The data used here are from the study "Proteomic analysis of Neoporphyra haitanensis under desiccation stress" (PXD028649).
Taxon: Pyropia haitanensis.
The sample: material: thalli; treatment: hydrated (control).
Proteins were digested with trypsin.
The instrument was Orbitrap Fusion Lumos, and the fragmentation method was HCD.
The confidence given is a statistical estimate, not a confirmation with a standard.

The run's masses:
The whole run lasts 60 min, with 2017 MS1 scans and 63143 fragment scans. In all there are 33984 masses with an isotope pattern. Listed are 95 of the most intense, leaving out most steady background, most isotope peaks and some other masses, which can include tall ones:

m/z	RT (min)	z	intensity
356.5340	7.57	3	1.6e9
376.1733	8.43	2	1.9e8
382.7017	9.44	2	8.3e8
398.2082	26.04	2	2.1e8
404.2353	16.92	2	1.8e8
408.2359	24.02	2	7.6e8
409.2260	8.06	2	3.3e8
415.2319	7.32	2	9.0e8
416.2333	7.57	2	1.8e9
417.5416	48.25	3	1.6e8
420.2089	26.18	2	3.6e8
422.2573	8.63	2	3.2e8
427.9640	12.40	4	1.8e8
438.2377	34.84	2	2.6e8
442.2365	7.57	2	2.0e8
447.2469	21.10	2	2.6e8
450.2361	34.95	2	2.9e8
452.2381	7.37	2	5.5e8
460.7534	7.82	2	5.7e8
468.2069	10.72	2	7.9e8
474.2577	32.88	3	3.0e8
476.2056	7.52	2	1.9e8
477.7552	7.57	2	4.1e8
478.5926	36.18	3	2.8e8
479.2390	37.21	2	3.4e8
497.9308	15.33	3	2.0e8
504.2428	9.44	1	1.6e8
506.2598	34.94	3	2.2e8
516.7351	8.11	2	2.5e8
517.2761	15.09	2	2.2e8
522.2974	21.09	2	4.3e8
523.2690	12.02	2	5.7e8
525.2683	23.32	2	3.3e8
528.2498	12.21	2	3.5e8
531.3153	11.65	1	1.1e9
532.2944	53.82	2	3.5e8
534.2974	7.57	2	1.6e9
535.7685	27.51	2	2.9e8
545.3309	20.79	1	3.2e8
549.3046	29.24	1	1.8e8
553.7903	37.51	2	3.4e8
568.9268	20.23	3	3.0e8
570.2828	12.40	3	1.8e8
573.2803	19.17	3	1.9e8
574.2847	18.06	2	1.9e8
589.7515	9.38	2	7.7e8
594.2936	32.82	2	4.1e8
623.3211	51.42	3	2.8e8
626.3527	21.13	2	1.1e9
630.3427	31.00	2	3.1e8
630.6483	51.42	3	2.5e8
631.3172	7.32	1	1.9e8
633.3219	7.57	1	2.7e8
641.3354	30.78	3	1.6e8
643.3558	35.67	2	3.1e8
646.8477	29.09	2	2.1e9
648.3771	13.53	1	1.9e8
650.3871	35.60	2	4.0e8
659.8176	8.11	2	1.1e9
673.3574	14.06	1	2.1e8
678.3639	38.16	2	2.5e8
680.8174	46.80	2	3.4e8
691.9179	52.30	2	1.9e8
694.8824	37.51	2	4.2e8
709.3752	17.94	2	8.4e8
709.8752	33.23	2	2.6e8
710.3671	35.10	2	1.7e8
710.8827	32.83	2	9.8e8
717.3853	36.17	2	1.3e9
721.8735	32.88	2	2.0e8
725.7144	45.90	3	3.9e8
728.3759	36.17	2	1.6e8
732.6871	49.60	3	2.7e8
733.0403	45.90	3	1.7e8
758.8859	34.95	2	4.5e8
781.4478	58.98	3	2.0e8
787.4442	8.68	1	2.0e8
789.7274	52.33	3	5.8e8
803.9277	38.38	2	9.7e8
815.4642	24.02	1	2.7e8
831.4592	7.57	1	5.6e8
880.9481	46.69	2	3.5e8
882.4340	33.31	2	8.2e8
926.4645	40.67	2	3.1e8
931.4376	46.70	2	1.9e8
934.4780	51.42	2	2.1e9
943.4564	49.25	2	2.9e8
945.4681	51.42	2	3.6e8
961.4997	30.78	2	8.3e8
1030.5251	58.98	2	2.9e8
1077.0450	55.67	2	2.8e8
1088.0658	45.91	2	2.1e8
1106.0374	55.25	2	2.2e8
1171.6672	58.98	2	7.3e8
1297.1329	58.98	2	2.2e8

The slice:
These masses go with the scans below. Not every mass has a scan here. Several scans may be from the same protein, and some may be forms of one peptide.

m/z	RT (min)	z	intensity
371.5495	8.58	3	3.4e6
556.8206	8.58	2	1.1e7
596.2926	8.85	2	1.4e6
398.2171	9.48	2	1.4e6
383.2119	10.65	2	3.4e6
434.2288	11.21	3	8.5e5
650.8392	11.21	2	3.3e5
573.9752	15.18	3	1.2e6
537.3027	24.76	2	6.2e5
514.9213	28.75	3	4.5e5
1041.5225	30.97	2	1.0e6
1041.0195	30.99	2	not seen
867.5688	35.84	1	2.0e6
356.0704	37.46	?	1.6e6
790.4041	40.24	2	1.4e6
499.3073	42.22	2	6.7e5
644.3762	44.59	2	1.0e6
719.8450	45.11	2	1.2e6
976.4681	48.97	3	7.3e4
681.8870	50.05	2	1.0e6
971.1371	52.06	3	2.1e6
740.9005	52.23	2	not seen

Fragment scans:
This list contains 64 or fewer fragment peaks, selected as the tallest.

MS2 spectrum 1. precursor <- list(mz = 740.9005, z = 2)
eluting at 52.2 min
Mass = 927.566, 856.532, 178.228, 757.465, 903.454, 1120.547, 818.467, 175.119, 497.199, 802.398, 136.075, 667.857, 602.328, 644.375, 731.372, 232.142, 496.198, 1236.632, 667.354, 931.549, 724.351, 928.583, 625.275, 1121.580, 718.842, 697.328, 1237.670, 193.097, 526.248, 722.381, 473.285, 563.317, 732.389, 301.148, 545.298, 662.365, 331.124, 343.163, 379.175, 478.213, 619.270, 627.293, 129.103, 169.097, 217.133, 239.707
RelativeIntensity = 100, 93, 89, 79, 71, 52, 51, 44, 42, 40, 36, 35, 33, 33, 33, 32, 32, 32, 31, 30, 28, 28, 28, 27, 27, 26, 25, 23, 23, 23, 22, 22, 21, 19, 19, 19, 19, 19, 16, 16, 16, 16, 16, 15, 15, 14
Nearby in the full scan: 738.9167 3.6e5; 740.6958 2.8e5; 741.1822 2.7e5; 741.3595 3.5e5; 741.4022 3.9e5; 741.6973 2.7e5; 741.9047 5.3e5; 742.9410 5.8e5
Matched peaks:
y9 927.566
y8 856.532
y7 757.465
y1 175.119
y13++ isotope 667.857
y6 644.375
y2 232.142
y13++ 667.354
b7 724.351
b6 625.275
p-NH3++ 732.389
y5 545.298
a2 217.133
Candidate: FPDGHAVIVLAEGR
How sure: 99%
Next best: -
From: Uncharacterized protein (I4F81_007219, A0ACC3C397, Pyropia yezoensis)

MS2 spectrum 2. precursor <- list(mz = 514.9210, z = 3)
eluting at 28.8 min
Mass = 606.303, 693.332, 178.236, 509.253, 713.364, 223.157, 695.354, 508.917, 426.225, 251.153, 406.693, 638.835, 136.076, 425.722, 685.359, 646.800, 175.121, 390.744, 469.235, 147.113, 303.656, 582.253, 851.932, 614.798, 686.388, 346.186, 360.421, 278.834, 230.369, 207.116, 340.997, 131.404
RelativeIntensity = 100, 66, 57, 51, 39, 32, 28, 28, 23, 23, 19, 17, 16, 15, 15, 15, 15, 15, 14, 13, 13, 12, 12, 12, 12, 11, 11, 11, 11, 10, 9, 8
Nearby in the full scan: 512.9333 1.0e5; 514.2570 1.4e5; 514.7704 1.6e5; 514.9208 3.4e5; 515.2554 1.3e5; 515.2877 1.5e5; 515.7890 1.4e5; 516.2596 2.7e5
Matched peaks:
y6 606.303
y7 693.332
y5 509.253
b6 713.364
a2 223.157
b6-H2O 695.354
p-H2O+++ 508.917
b2 251.153
y8-H2O++ 406.693
imm. Y 136.076
b7++ 425.722
y12++ 646.800
y1 175.121
b8++ 469.235
y6++ 303.656
y4 346.186
Candidate: HIDFSLHSPYGGGR
How sure: 99%
Next best: -
From: Uncharacterized protein (I4F81_011696, A0ACC3CGJ1, Pyropia yezoensis)

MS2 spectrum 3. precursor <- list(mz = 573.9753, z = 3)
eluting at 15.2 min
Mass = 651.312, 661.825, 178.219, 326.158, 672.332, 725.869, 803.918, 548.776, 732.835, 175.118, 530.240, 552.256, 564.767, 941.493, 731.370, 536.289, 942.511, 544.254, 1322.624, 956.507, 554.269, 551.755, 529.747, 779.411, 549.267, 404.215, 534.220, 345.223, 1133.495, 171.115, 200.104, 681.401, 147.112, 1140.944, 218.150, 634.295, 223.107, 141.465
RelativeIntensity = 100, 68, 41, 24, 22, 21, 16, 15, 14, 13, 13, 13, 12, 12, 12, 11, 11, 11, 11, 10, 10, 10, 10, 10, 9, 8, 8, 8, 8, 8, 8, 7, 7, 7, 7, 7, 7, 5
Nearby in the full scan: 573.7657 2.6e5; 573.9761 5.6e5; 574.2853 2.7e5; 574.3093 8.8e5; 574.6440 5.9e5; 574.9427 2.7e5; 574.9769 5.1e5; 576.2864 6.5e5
Matched peaks:
y5 651.312
y11++ 661.825
y5++ 326.158
int PEGPYK 672.332
y12++ 725.869
y14++ 803.918
y9++ 548.776
y1 175.118
b9 941.493
y11 1322.624
y6 779.411
b2 171.115
b7 681.401
y5-NH3 634.295
Candidate: IGVKPEGPYKPESYR
How sure: 99%
Next best: -
From: Uncharacterized protein (I4F81_007219, A0ACC3C397, Pyropia yezoensis)

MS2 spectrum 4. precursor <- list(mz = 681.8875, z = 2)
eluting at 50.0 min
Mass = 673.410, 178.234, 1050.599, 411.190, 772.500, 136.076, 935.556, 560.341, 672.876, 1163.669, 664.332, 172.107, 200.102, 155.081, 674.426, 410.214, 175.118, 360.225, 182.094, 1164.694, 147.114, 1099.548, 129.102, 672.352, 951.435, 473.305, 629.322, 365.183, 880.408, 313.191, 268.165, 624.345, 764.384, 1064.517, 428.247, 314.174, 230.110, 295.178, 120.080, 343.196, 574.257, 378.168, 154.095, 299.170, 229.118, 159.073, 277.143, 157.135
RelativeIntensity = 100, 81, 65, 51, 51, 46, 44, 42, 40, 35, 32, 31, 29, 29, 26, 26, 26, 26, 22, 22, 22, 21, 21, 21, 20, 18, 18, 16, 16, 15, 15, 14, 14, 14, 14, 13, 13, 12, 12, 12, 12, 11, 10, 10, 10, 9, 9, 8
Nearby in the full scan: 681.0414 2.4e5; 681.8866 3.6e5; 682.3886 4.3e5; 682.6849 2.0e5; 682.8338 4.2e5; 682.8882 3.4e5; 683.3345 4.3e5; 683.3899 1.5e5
Matched peaks:
y9 1050.599
b4-NH3 411.190
y7 772.500
imm. Y 136.076
y8 935.556
y5 560.341
p-H2O++ 672.876
y10 1163.669
a2 172.107
b2 200.102
y3 360.225
b2-H2O 182.094
y1 147.114
y1-H2O 129.102
y4 473.305
b3 313.191
b3-H2O 295.178
y3-NH3 343.196
b5-NH3 574.257
int DYV 378.168
int LD 229.118
Candidate: QALDYVLSLNVK
How sure: 99%
Next best: -
From: Uncharacterized protein (I4F81_011696, A0ACC3CGJ1, Pyropia yezoensis)

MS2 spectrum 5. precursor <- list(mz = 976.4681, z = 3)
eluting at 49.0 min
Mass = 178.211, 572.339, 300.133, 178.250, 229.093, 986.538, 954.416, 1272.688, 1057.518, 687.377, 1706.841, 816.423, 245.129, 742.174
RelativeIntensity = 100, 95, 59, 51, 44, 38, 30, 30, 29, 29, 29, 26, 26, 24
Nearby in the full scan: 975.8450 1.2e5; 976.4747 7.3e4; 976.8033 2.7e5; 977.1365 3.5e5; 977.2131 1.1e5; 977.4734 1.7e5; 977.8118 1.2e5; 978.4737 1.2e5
Matched peaks:
y6 572.339
b3 300.133
b2 229.093
y10 986.538
y7 687.377
y8 816.423
Candidate: NNAIVGNIGHFDNEIDM(+15.99)AGLEDPASGIK
How sure: 60%
Next best: none of these, probability 40%
From: Uncharacterized protein (I4F81_007219, A0ACC3C397, Pyropia yezoensis), if the peptide is right

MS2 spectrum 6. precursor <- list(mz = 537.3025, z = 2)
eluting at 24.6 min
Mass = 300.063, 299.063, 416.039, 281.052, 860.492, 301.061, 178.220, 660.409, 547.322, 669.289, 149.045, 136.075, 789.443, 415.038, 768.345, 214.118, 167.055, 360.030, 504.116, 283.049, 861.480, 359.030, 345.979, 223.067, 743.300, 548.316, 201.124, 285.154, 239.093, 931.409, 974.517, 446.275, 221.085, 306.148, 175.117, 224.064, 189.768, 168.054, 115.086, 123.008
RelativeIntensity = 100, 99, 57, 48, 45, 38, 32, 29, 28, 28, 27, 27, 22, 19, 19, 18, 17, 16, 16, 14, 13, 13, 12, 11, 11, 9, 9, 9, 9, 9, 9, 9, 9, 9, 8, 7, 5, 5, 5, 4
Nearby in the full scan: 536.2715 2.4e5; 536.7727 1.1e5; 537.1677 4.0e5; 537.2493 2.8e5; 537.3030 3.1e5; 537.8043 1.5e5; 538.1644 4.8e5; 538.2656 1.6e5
Matched peaks:
y8 860.492
y6 660.409
y5 547.322
y7 789.443
b2 214.118
b3 285.154
y9 974.517
y4 446.275
y1 175.117
Candidate: VNAELTASLR
How sure: 99%
Next best: -
From: Uncharacterized protein (I4F81_011484, A0ACC3CFN3, Pyropia yezoensis)

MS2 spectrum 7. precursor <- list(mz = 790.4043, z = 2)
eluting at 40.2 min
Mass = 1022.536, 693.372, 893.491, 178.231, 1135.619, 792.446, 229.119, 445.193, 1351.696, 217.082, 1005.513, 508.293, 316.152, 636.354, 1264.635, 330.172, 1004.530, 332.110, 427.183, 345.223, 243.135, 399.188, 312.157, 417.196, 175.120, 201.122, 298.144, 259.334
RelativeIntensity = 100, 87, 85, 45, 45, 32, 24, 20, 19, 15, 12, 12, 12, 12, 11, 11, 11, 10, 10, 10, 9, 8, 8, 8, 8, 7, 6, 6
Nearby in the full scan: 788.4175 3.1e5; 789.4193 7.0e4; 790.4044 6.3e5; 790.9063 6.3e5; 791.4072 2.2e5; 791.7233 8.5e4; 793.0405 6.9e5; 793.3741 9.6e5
Matched peaks:
y9 1022.536
y6 693.372
y8 893.491
y10 1135.619
y7 792.446
b2 229.119
b4 445.193
y12 1351.696
int SE 217.082
y9-NH3 1005.513
y4 508.293
b3 316.152
y5 636.354
y9-H2O 1004.530
int DSE 332.110
b4-H2O 427.183
y3 345.223
int EL 243.135
y1 175.120
a2 201.122
b3-H2O 298.144
Candidate: LDSELETVGQYGLR
How sure: 99%
Next best: -
From: Uncharacterized protein (I4F81_011696, A0ACC3CGJ1, Pyropia yezoensis)

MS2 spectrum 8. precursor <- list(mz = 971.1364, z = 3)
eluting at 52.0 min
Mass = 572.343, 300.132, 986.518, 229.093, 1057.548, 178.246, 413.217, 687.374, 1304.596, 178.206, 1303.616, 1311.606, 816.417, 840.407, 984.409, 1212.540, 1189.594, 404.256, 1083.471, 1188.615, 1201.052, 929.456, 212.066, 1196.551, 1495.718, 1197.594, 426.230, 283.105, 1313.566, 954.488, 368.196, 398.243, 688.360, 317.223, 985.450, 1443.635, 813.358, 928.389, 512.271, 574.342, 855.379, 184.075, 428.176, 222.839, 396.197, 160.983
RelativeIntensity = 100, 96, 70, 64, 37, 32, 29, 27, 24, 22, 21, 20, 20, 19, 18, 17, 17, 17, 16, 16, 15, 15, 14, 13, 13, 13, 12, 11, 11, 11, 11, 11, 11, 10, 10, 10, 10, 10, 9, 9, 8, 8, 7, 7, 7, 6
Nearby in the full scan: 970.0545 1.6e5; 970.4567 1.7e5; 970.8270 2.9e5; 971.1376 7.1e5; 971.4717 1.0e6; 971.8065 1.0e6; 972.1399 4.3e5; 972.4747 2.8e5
Matched peaks:
y6 572.343
b3 300.132
y10 986.518
b2 229.093
y11 1057.548
b4 413.217
y7 687.374
y13 1303.616
y8 816.417
y4 404.256
y12 1188.615
b2-NH3 212.066
b14 1495.718
b3-NH3 283.105
int NAIV 398.243
y3 317.223
b4-NH3 396.197
Candidate: NNAIVGNIGHFDNEIDMAGLEDPASGIK
How sure: 90%
Next best: -
From: Uncharacterized protein (I4F81_007219, A0ACC3C397, Pyropia yezoensis)

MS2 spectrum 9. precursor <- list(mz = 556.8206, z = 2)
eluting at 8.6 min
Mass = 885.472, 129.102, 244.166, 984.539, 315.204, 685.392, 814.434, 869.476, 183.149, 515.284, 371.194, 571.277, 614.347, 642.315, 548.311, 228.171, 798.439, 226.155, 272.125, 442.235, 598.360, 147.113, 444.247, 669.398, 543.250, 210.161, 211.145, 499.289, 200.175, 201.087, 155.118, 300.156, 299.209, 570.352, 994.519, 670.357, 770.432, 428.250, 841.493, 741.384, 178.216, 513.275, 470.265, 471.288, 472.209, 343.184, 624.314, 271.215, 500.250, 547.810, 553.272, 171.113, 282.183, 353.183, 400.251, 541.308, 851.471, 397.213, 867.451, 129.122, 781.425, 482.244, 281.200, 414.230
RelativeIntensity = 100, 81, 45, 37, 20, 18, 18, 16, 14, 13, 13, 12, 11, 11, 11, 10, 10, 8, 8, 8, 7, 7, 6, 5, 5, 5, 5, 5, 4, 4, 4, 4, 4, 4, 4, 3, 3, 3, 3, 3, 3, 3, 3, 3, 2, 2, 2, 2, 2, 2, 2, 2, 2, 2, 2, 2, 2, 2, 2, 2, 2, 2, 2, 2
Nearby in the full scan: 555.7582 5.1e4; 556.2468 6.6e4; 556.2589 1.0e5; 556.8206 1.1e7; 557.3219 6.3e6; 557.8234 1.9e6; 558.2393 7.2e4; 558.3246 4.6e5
Matched peaks:
y8 885.472
y1-H2O 129.102
y2 244.166
y9 984.539
y3 315.204
b8 869.476
p-NH3++ 548.311
b2 228.171
b7 798.439
y2-H2O 226.155
y1 147.113
b2-H2O 210.161
b2-NH3 211.145
a2 200.175
p-H2O++ 547.810
b8-H2O 851.471
Candidate: KVQLDVDAPK
How sure: 99%
Next best: -
From: Uncharacterized protein (I4F81_001031, A0ACC3BLS8, Pyropia yezoensis)

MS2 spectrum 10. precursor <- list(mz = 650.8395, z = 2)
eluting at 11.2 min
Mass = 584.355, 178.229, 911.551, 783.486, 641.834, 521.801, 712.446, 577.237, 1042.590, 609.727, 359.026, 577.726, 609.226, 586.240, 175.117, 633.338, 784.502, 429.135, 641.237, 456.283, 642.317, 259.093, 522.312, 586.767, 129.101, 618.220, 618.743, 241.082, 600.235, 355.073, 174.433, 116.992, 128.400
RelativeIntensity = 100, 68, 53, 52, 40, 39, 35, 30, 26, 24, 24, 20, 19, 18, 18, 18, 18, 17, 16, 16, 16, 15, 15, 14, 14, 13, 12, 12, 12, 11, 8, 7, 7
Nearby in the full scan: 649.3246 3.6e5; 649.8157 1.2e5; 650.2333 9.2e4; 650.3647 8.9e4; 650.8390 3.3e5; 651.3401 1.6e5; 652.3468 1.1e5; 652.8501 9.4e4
Matched peaks:
y6 584.355
y10 911.551
y8 783.486
p-H2O++ 641.834
y11++ 521.801
y7 712.446
y11 1042.590
y1 175.117
y10++ 456.283
p-NH3++ 642.317
b2 259.093
b2-H2O 241.082
Candidate: EEMGAAKPLAGAR
How sure: 99%
Next best: -
From: Uncharacterized protein (I4F81_007219, A0ACC3C397, Pyropia yezoensis)

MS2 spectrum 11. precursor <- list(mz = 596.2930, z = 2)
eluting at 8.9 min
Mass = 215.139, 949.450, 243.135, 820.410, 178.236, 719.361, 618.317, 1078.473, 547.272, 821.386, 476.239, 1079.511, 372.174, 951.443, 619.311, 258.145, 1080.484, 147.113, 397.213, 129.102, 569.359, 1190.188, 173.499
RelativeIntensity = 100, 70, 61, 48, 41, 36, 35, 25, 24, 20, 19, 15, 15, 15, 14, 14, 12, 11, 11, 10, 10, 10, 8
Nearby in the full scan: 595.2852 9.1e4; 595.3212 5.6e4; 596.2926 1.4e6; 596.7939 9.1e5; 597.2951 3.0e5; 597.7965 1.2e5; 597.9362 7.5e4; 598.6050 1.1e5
Matched peaks:
a2 215.139
y9 949.450
b2 243.135
y8 820.410
y7 719.361
y6 618.317
y10 1078.473
y5 547.272
y4 476.239
b3 372.174
y2-H2O 258.145
y1 147.113
y1-H2O 129.102
Candidate: LEETTAAAEEK
How sure: 99%
Next best: -
From: Uncharacterized protein (I4F81_011484, A0ACC3CFN3, Pyropia yezoensis)

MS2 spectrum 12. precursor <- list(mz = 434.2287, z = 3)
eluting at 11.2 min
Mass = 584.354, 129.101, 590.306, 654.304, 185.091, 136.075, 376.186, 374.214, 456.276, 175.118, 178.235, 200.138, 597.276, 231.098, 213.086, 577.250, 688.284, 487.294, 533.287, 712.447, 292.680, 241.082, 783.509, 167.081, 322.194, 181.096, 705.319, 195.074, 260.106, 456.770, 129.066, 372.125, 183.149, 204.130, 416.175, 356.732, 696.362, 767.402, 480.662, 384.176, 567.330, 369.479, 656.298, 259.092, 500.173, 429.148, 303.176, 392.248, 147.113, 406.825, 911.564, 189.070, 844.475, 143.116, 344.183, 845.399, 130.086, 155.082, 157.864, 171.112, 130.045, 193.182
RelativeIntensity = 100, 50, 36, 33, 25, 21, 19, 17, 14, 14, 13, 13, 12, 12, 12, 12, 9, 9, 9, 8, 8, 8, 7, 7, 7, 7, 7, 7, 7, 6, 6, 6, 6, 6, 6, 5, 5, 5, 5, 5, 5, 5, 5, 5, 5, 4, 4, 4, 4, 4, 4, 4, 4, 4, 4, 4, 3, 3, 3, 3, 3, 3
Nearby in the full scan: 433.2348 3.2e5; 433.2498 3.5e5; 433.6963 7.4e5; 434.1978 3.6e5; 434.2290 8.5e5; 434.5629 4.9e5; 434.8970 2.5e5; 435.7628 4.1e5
Same neutral mass as scan 10, at another charge and at about the same time. The peaks in common include that scan's b2, y1, y6, y7 and y10++.
Matched peaks:
y6 584.354
y4 374.214
y10++ 456.276
y1 175.118
a2 231.098
y5 487.294
y7 712.447
y6++ 292.680
b2-H2O 241.082
int MGA 260.106
b3-H2O 372.125
y7++ 356.732
y6-NH3 567.330
b2 259.092
b5-H2O 500.173
b4-H2O 429.148
y3 303.176
y8++ 392.248
Candidate: EEMGAAKPLAGAR
How sure: 99%
Next best: -
From: Uncharacterized protein (I4F81_007219, A0ACC3C397, Pyropia yezoensis)

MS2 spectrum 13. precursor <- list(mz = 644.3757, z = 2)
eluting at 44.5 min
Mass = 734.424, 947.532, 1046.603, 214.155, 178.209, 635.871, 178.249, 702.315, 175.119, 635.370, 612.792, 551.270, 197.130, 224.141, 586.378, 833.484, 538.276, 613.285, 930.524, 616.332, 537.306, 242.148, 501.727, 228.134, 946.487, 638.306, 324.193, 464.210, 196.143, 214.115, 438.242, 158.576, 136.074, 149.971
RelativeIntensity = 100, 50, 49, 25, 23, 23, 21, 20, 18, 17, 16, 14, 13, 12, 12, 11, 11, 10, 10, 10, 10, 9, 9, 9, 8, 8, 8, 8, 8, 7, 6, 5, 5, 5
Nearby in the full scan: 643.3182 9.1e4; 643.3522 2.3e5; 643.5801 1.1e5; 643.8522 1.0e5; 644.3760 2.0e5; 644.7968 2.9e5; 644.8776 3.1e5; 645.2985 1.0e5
Matched peaks:
y6 734.424
y8 947.532
y9 1046.603
a2 214.155
p-NH3++ 635.871
y1 175.119
p-H2O++ 635.370
int VP 197.130
b2-H2O 224.141
y7 833.484
b5-NH3 537.306
b2 242.148
b3-NH3 324.193
b4-NH3 438.242
imm. Y 136.074
Candidate: QLVNVPSYLVR
How sure: 99%
Next best: -
From: Uncharacterized protein (I4F81_011696, A0ACC3CGJ1, Pyropia yezoensis)

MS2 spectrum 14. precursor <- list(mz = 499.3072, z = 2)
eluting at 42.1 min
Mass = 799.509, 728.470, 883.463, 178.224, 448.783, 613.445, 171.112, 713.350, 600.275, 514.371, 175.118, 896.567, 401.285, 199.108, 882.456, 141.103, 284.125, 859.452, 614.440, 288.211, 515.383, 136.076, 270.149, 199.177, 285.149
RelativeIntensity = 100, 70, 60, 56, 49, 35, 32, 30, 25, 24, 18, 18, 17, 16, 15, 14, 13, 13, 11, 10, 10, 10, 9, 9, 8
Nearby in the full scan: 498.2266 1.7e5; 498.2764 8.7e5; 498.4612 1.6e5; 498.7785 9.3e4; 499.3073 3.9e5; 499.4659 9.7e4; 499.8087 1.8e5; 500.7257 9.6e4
Matched peaks:
y7 799.509
y6 728.470
y8++ 448.783
y5 613.445
a2 171.112
y4 514.371
y1 175.118
y8 896.567
y3 401.285
b2 199.108
int PAD 284.125
b3 270.149
Candidate: TPADVLLLR
How sure: 99%
Next best: -
From: Uncharacterized protein (I4F81_008000, A0ACC3C5T9, Pyropia yezoensis)

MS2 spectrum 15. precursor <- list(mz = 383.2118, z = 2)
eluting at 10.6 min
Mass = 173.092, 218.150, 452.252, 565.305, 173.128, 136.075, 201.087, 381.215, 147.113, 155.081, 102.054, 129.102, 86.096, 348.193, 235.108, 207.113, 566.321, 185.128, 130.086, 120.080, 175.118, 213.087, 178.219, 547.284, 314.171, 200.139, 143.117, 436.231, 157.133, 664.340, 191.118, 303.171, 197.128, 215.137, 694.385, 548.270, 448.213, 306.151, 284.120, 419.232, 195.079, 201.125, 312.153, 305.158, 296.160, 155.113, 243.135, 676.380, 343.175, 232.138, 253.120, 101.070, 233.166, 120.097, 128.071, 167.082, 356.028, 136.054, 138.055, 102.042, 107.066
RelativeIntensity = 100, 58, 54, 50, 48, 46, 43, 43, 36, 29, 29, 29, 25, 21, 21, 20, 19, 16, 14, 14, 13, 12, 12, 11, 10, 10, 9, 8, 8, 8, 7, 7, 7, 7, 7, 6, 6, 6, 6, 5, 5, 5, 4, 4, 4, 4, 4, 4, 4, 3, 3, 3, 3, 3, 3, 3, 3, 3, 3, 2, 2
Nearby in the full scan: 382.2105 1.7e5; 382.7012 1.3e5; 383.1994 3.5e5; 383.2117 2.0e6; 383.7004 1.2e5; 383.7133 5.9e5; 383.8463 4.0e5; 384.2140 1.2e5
Matched peaks:
a2 173.092
y2 218.150
y4 452.252
imm. Y 136.075
b2 201.087
y3 381.215
y1 147.113
imm. E 102.054
y1-H2O 129.102
imm. L/I 86.096
int IAY 348.193
int AY 235.108
int AY-CO 207.113
int IA 185.128
y1-NH3 130.086
b3 314.171
y2-H2O 200.139
int IA-CO 157.133
y6 694.385
b5 548.270
int IAYA 419.232
y2-NH3 201.125
b3-H2O 296.160
int EI 243.135
Candidate: AEIAYAK
How sure: 99%
Next best: -
From: Uncharacterized protein (I4F81_007219, A0ACC3C397, Pyropia yezoensis)

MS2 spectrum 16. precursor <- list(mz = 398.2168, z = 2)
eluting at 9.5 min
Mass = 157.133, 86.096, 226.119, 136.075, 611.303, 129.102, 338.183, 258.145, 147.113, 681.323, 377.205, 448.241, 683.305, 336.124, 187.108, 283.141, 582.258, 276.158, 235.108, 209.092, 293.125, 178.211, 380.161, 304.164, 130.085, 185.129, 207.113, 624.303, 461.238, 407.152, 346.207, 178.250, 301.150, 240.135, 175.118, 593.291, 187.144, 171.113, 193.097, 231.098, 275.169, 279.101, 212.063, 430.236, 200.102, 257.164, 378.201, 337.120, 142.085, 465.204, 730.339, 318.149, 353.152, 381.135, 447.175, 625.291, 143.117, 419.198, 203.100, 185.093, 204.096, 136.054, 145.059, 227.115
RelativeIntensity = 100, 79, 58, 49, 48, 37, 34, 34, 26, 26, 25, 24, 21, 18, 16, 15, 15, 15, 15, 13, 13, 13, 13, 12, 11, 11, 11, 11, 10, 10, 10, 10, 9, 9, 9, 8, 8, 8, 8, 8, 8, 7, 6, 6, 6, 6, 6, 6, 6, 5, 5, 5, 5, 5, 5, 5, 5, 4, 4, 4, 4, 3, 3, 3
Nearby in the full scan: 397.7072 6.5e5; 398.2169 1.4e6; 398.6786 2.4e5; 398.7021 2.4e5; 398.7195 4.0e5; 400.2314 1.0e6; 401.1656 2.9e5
Matched peaks:
a2 157.133
imm. L/I 86.096
imm. Y 136.075
y5 611.303
y1-H2O 129.102
y2-H2O 258.145
y1 147.113
y3 377.205
y4 448.241
y2 276.158
int YA 235.108
y1-NH3 130.085
b2 185.129
int YA-CO 207.113
y5-H2O 593.291
int TE 231.098
y4-H2O 430.236
Candidate: AIYATEK
How sure: 90%
Next best: -
From: Uncharacterized protein (I4F81_006745, A0ACC3C1X2, Pyropia yezoensis)

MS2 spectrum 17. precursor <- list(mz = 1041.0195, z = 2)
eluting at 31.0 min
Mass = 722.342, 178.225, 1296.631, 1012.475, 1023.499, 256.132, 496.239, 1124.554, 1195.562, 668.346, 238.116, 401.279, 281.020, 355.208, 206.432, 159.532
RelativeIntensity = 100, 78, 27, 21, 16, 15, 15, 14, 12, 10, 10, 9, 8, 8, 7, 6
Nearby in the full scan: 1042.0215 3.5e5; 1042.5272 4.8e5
Matched peaks:
y6 722.342
y12 1296.631
y9 1023.499
b3 256.132
y4 496.239
y10 1124.554
y11 1195.562
b3-H2O 238.116
Candidate: GPTVTETVTATTTVPEGEYK
How sure: 90%
Next best: -
From: Uncharacterized protein (I4F81_007219, A0ACC3C397, Pyropia yezoensis)

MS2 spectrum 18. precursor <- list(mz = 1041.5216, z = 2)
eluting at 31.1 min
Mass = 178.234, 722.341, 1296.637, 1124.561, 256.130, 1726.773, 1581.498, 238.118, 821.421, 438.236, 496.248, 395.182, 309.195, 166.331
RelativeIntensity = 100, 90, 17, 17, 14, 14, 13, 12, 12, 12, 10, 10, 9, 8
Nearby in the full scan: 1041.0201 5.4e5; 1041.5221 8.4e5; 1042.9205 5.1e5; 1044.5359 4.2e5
Matched peaks:
y6 722.341
y12 1296.637
y10 1124.561
b3 256.130
b3-H2O 238.118
y7 821.421
b5-H2O 438.236
y4 496.248
Candidate: GPTVTETVTATTTVPEGEYK picked at isotope +1
How sure: 90%
Next best: -
From: Uncharacterized protein (I4F81_007219, A0ACC3C397, Pyropia yezoensis)

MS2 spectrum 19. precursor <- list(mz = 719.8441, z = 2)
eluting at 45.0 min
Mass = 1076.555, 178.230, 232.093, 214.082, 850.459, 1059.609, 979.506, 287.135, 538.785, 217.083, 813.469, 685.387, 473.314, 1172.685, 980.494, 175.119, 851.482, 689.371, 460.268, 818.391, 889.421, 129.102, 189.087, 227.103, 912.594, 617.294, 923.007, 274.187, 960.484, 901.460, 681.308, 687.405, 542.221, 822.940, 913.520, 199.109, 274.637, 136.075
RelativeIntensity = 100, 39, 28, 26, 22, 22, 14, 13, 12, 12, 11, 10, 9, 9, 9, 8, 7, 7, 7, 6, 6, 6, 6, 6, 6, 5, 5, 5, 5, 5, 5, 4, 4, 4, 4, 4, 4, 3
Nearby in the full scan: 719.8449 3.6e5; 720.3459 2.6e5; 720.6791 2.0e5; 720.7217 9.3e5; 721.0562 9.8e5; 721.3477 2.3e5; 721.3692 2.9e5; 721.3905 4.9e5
Matched peaks:
y8 1076.555
b3 232.093
b3-H2O 214.082
y6 850.459
y7 979.506
y8++ 538.785
y1 175.119
y3 460.268
int PE 227.103
int PEYNI 617.294
y2 274.187
int PE-CO 199.109
imm. Y 136.075
Candidate: SSGMPEYNIWVR
How sure: 99%
Next best: -
From: Uncharacterized protein (I4F81_006745, A0ACC3C1X2, Pyropia yezoensis)

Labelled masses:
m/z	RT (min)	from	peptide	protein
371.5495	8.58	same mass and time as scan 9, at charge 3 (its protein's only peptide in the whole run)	KVQLDVDAPK	Uncharacterized protein (A0ACC3BLS8) (rests on one peptide)
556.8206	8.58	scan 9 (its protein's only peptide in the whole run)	KVQLDVDAPK	Uncharacterized protein (A0ACC3BLS8) (rests on one peptide)
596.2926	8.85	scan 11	LEETTAAAEEK	Uncharacterized protein (A0ACC3CFN3)
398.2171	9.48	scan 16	AIYATEK	Uncharacterized protein (A0ACC3C1X2)
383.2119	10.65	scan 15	AEIAYAK	Uncharacterized protein (A0ACC3C397)
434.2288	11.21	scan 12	EEMGAAKPLAGAR	Uncharacterized protein (A0ACC3C397)
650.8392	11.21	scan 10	EEMGAAKPLAGAR	Uncharacterized protein (A0ACC3C397)
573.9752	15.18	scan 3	IGVKPEGPYKPESYR	Uncharacterized protein (A0ACC3C397)
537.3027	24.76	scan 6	VNAELTASLR	Uncharacterized protein (A0ACC3CFN3)
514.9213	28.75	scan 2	HIDFSLHSPYGGGR	Uncharacterized protein (A0ACC3CGJ1)
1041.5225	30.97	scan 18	GPTVTETVTATTTVPEGEYK picked at isotope +1	Uncharacterized protein (A0ACC3C397)
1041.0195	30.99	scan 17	GPTVTETVTATTTVPEGEYK	Uncharacterized protein (A0ACC3C397)
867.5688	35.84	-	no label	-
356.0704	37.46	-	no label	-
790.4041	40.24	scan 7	LDSELETVGQYGLR	Uncharacterized protein (A0ACC3CGJ1)
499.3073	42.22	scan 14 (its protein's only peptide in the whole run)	TPADVLLLR	Uncharacterized protein (A0ACC3C5T9) (rests on one peptide)
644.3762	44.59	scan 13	QLVNVPSYLVR	Uncharacterized protein (A0ACC3CGJ1)
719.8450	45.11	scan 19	SSGMPEYNIWVR	Uncharacterized protein (A0ACC3C1X2)
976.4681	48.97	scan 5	NNAIVGNIGHFDNEIDM(+15.99)AGLEDPASGIK (uncertain)	Uncharacterized protein (A0ACC3C397), if the peptide is right
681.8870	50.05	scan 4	QALDYVLSLNVK	Uncharacterized protein (A0ACC3CGJ1)
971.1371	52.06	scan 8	NNAIVGNIGHFDNEIDMAGLEDPASGIK	Uncharacterized protein (A0ACC3C397)
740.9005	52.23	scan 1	FPDGHAVIVLAEGR	Uncharacterized protein (A0ACC3C397)

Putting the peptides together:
- Scans 1, 3, 8, 10, 12, 15, 17 and 18: 6 peptides of Uncharacterized protein (I4F81_007219, A0ACC3C397, Pyropia yezoensis). These scans cover residues 2-21, 50-62, 159-165, 347-374, 387-400 and 476-490 of its 491 residues. Scan 5 may belong here too.
- Scans 2, 4, 7 and 13: 4 peptides of Uncharacterized protein (I4F81_011696, A0ACC3CGJ1, Pyropia yezoensis). These scans cover residues 24-37, 91-102, 139-149 and 155-168 of its 194 residues.
- Scans 6 and 11: 2 peptides of Uncharacterized protein (I4F81_011484, A0ACC3CFN3, Pyropia yezoensis). These scans cover residues 129-138 and 182-192 of its 846 residues.
- Scans 16 and 19: 2 peptides of Uncharacterized protein (I4F81_006745, A0ACC3C1X2, Pyropia yezoensis). These scans cover residues 131-142 and 170-176 of its 240 residues.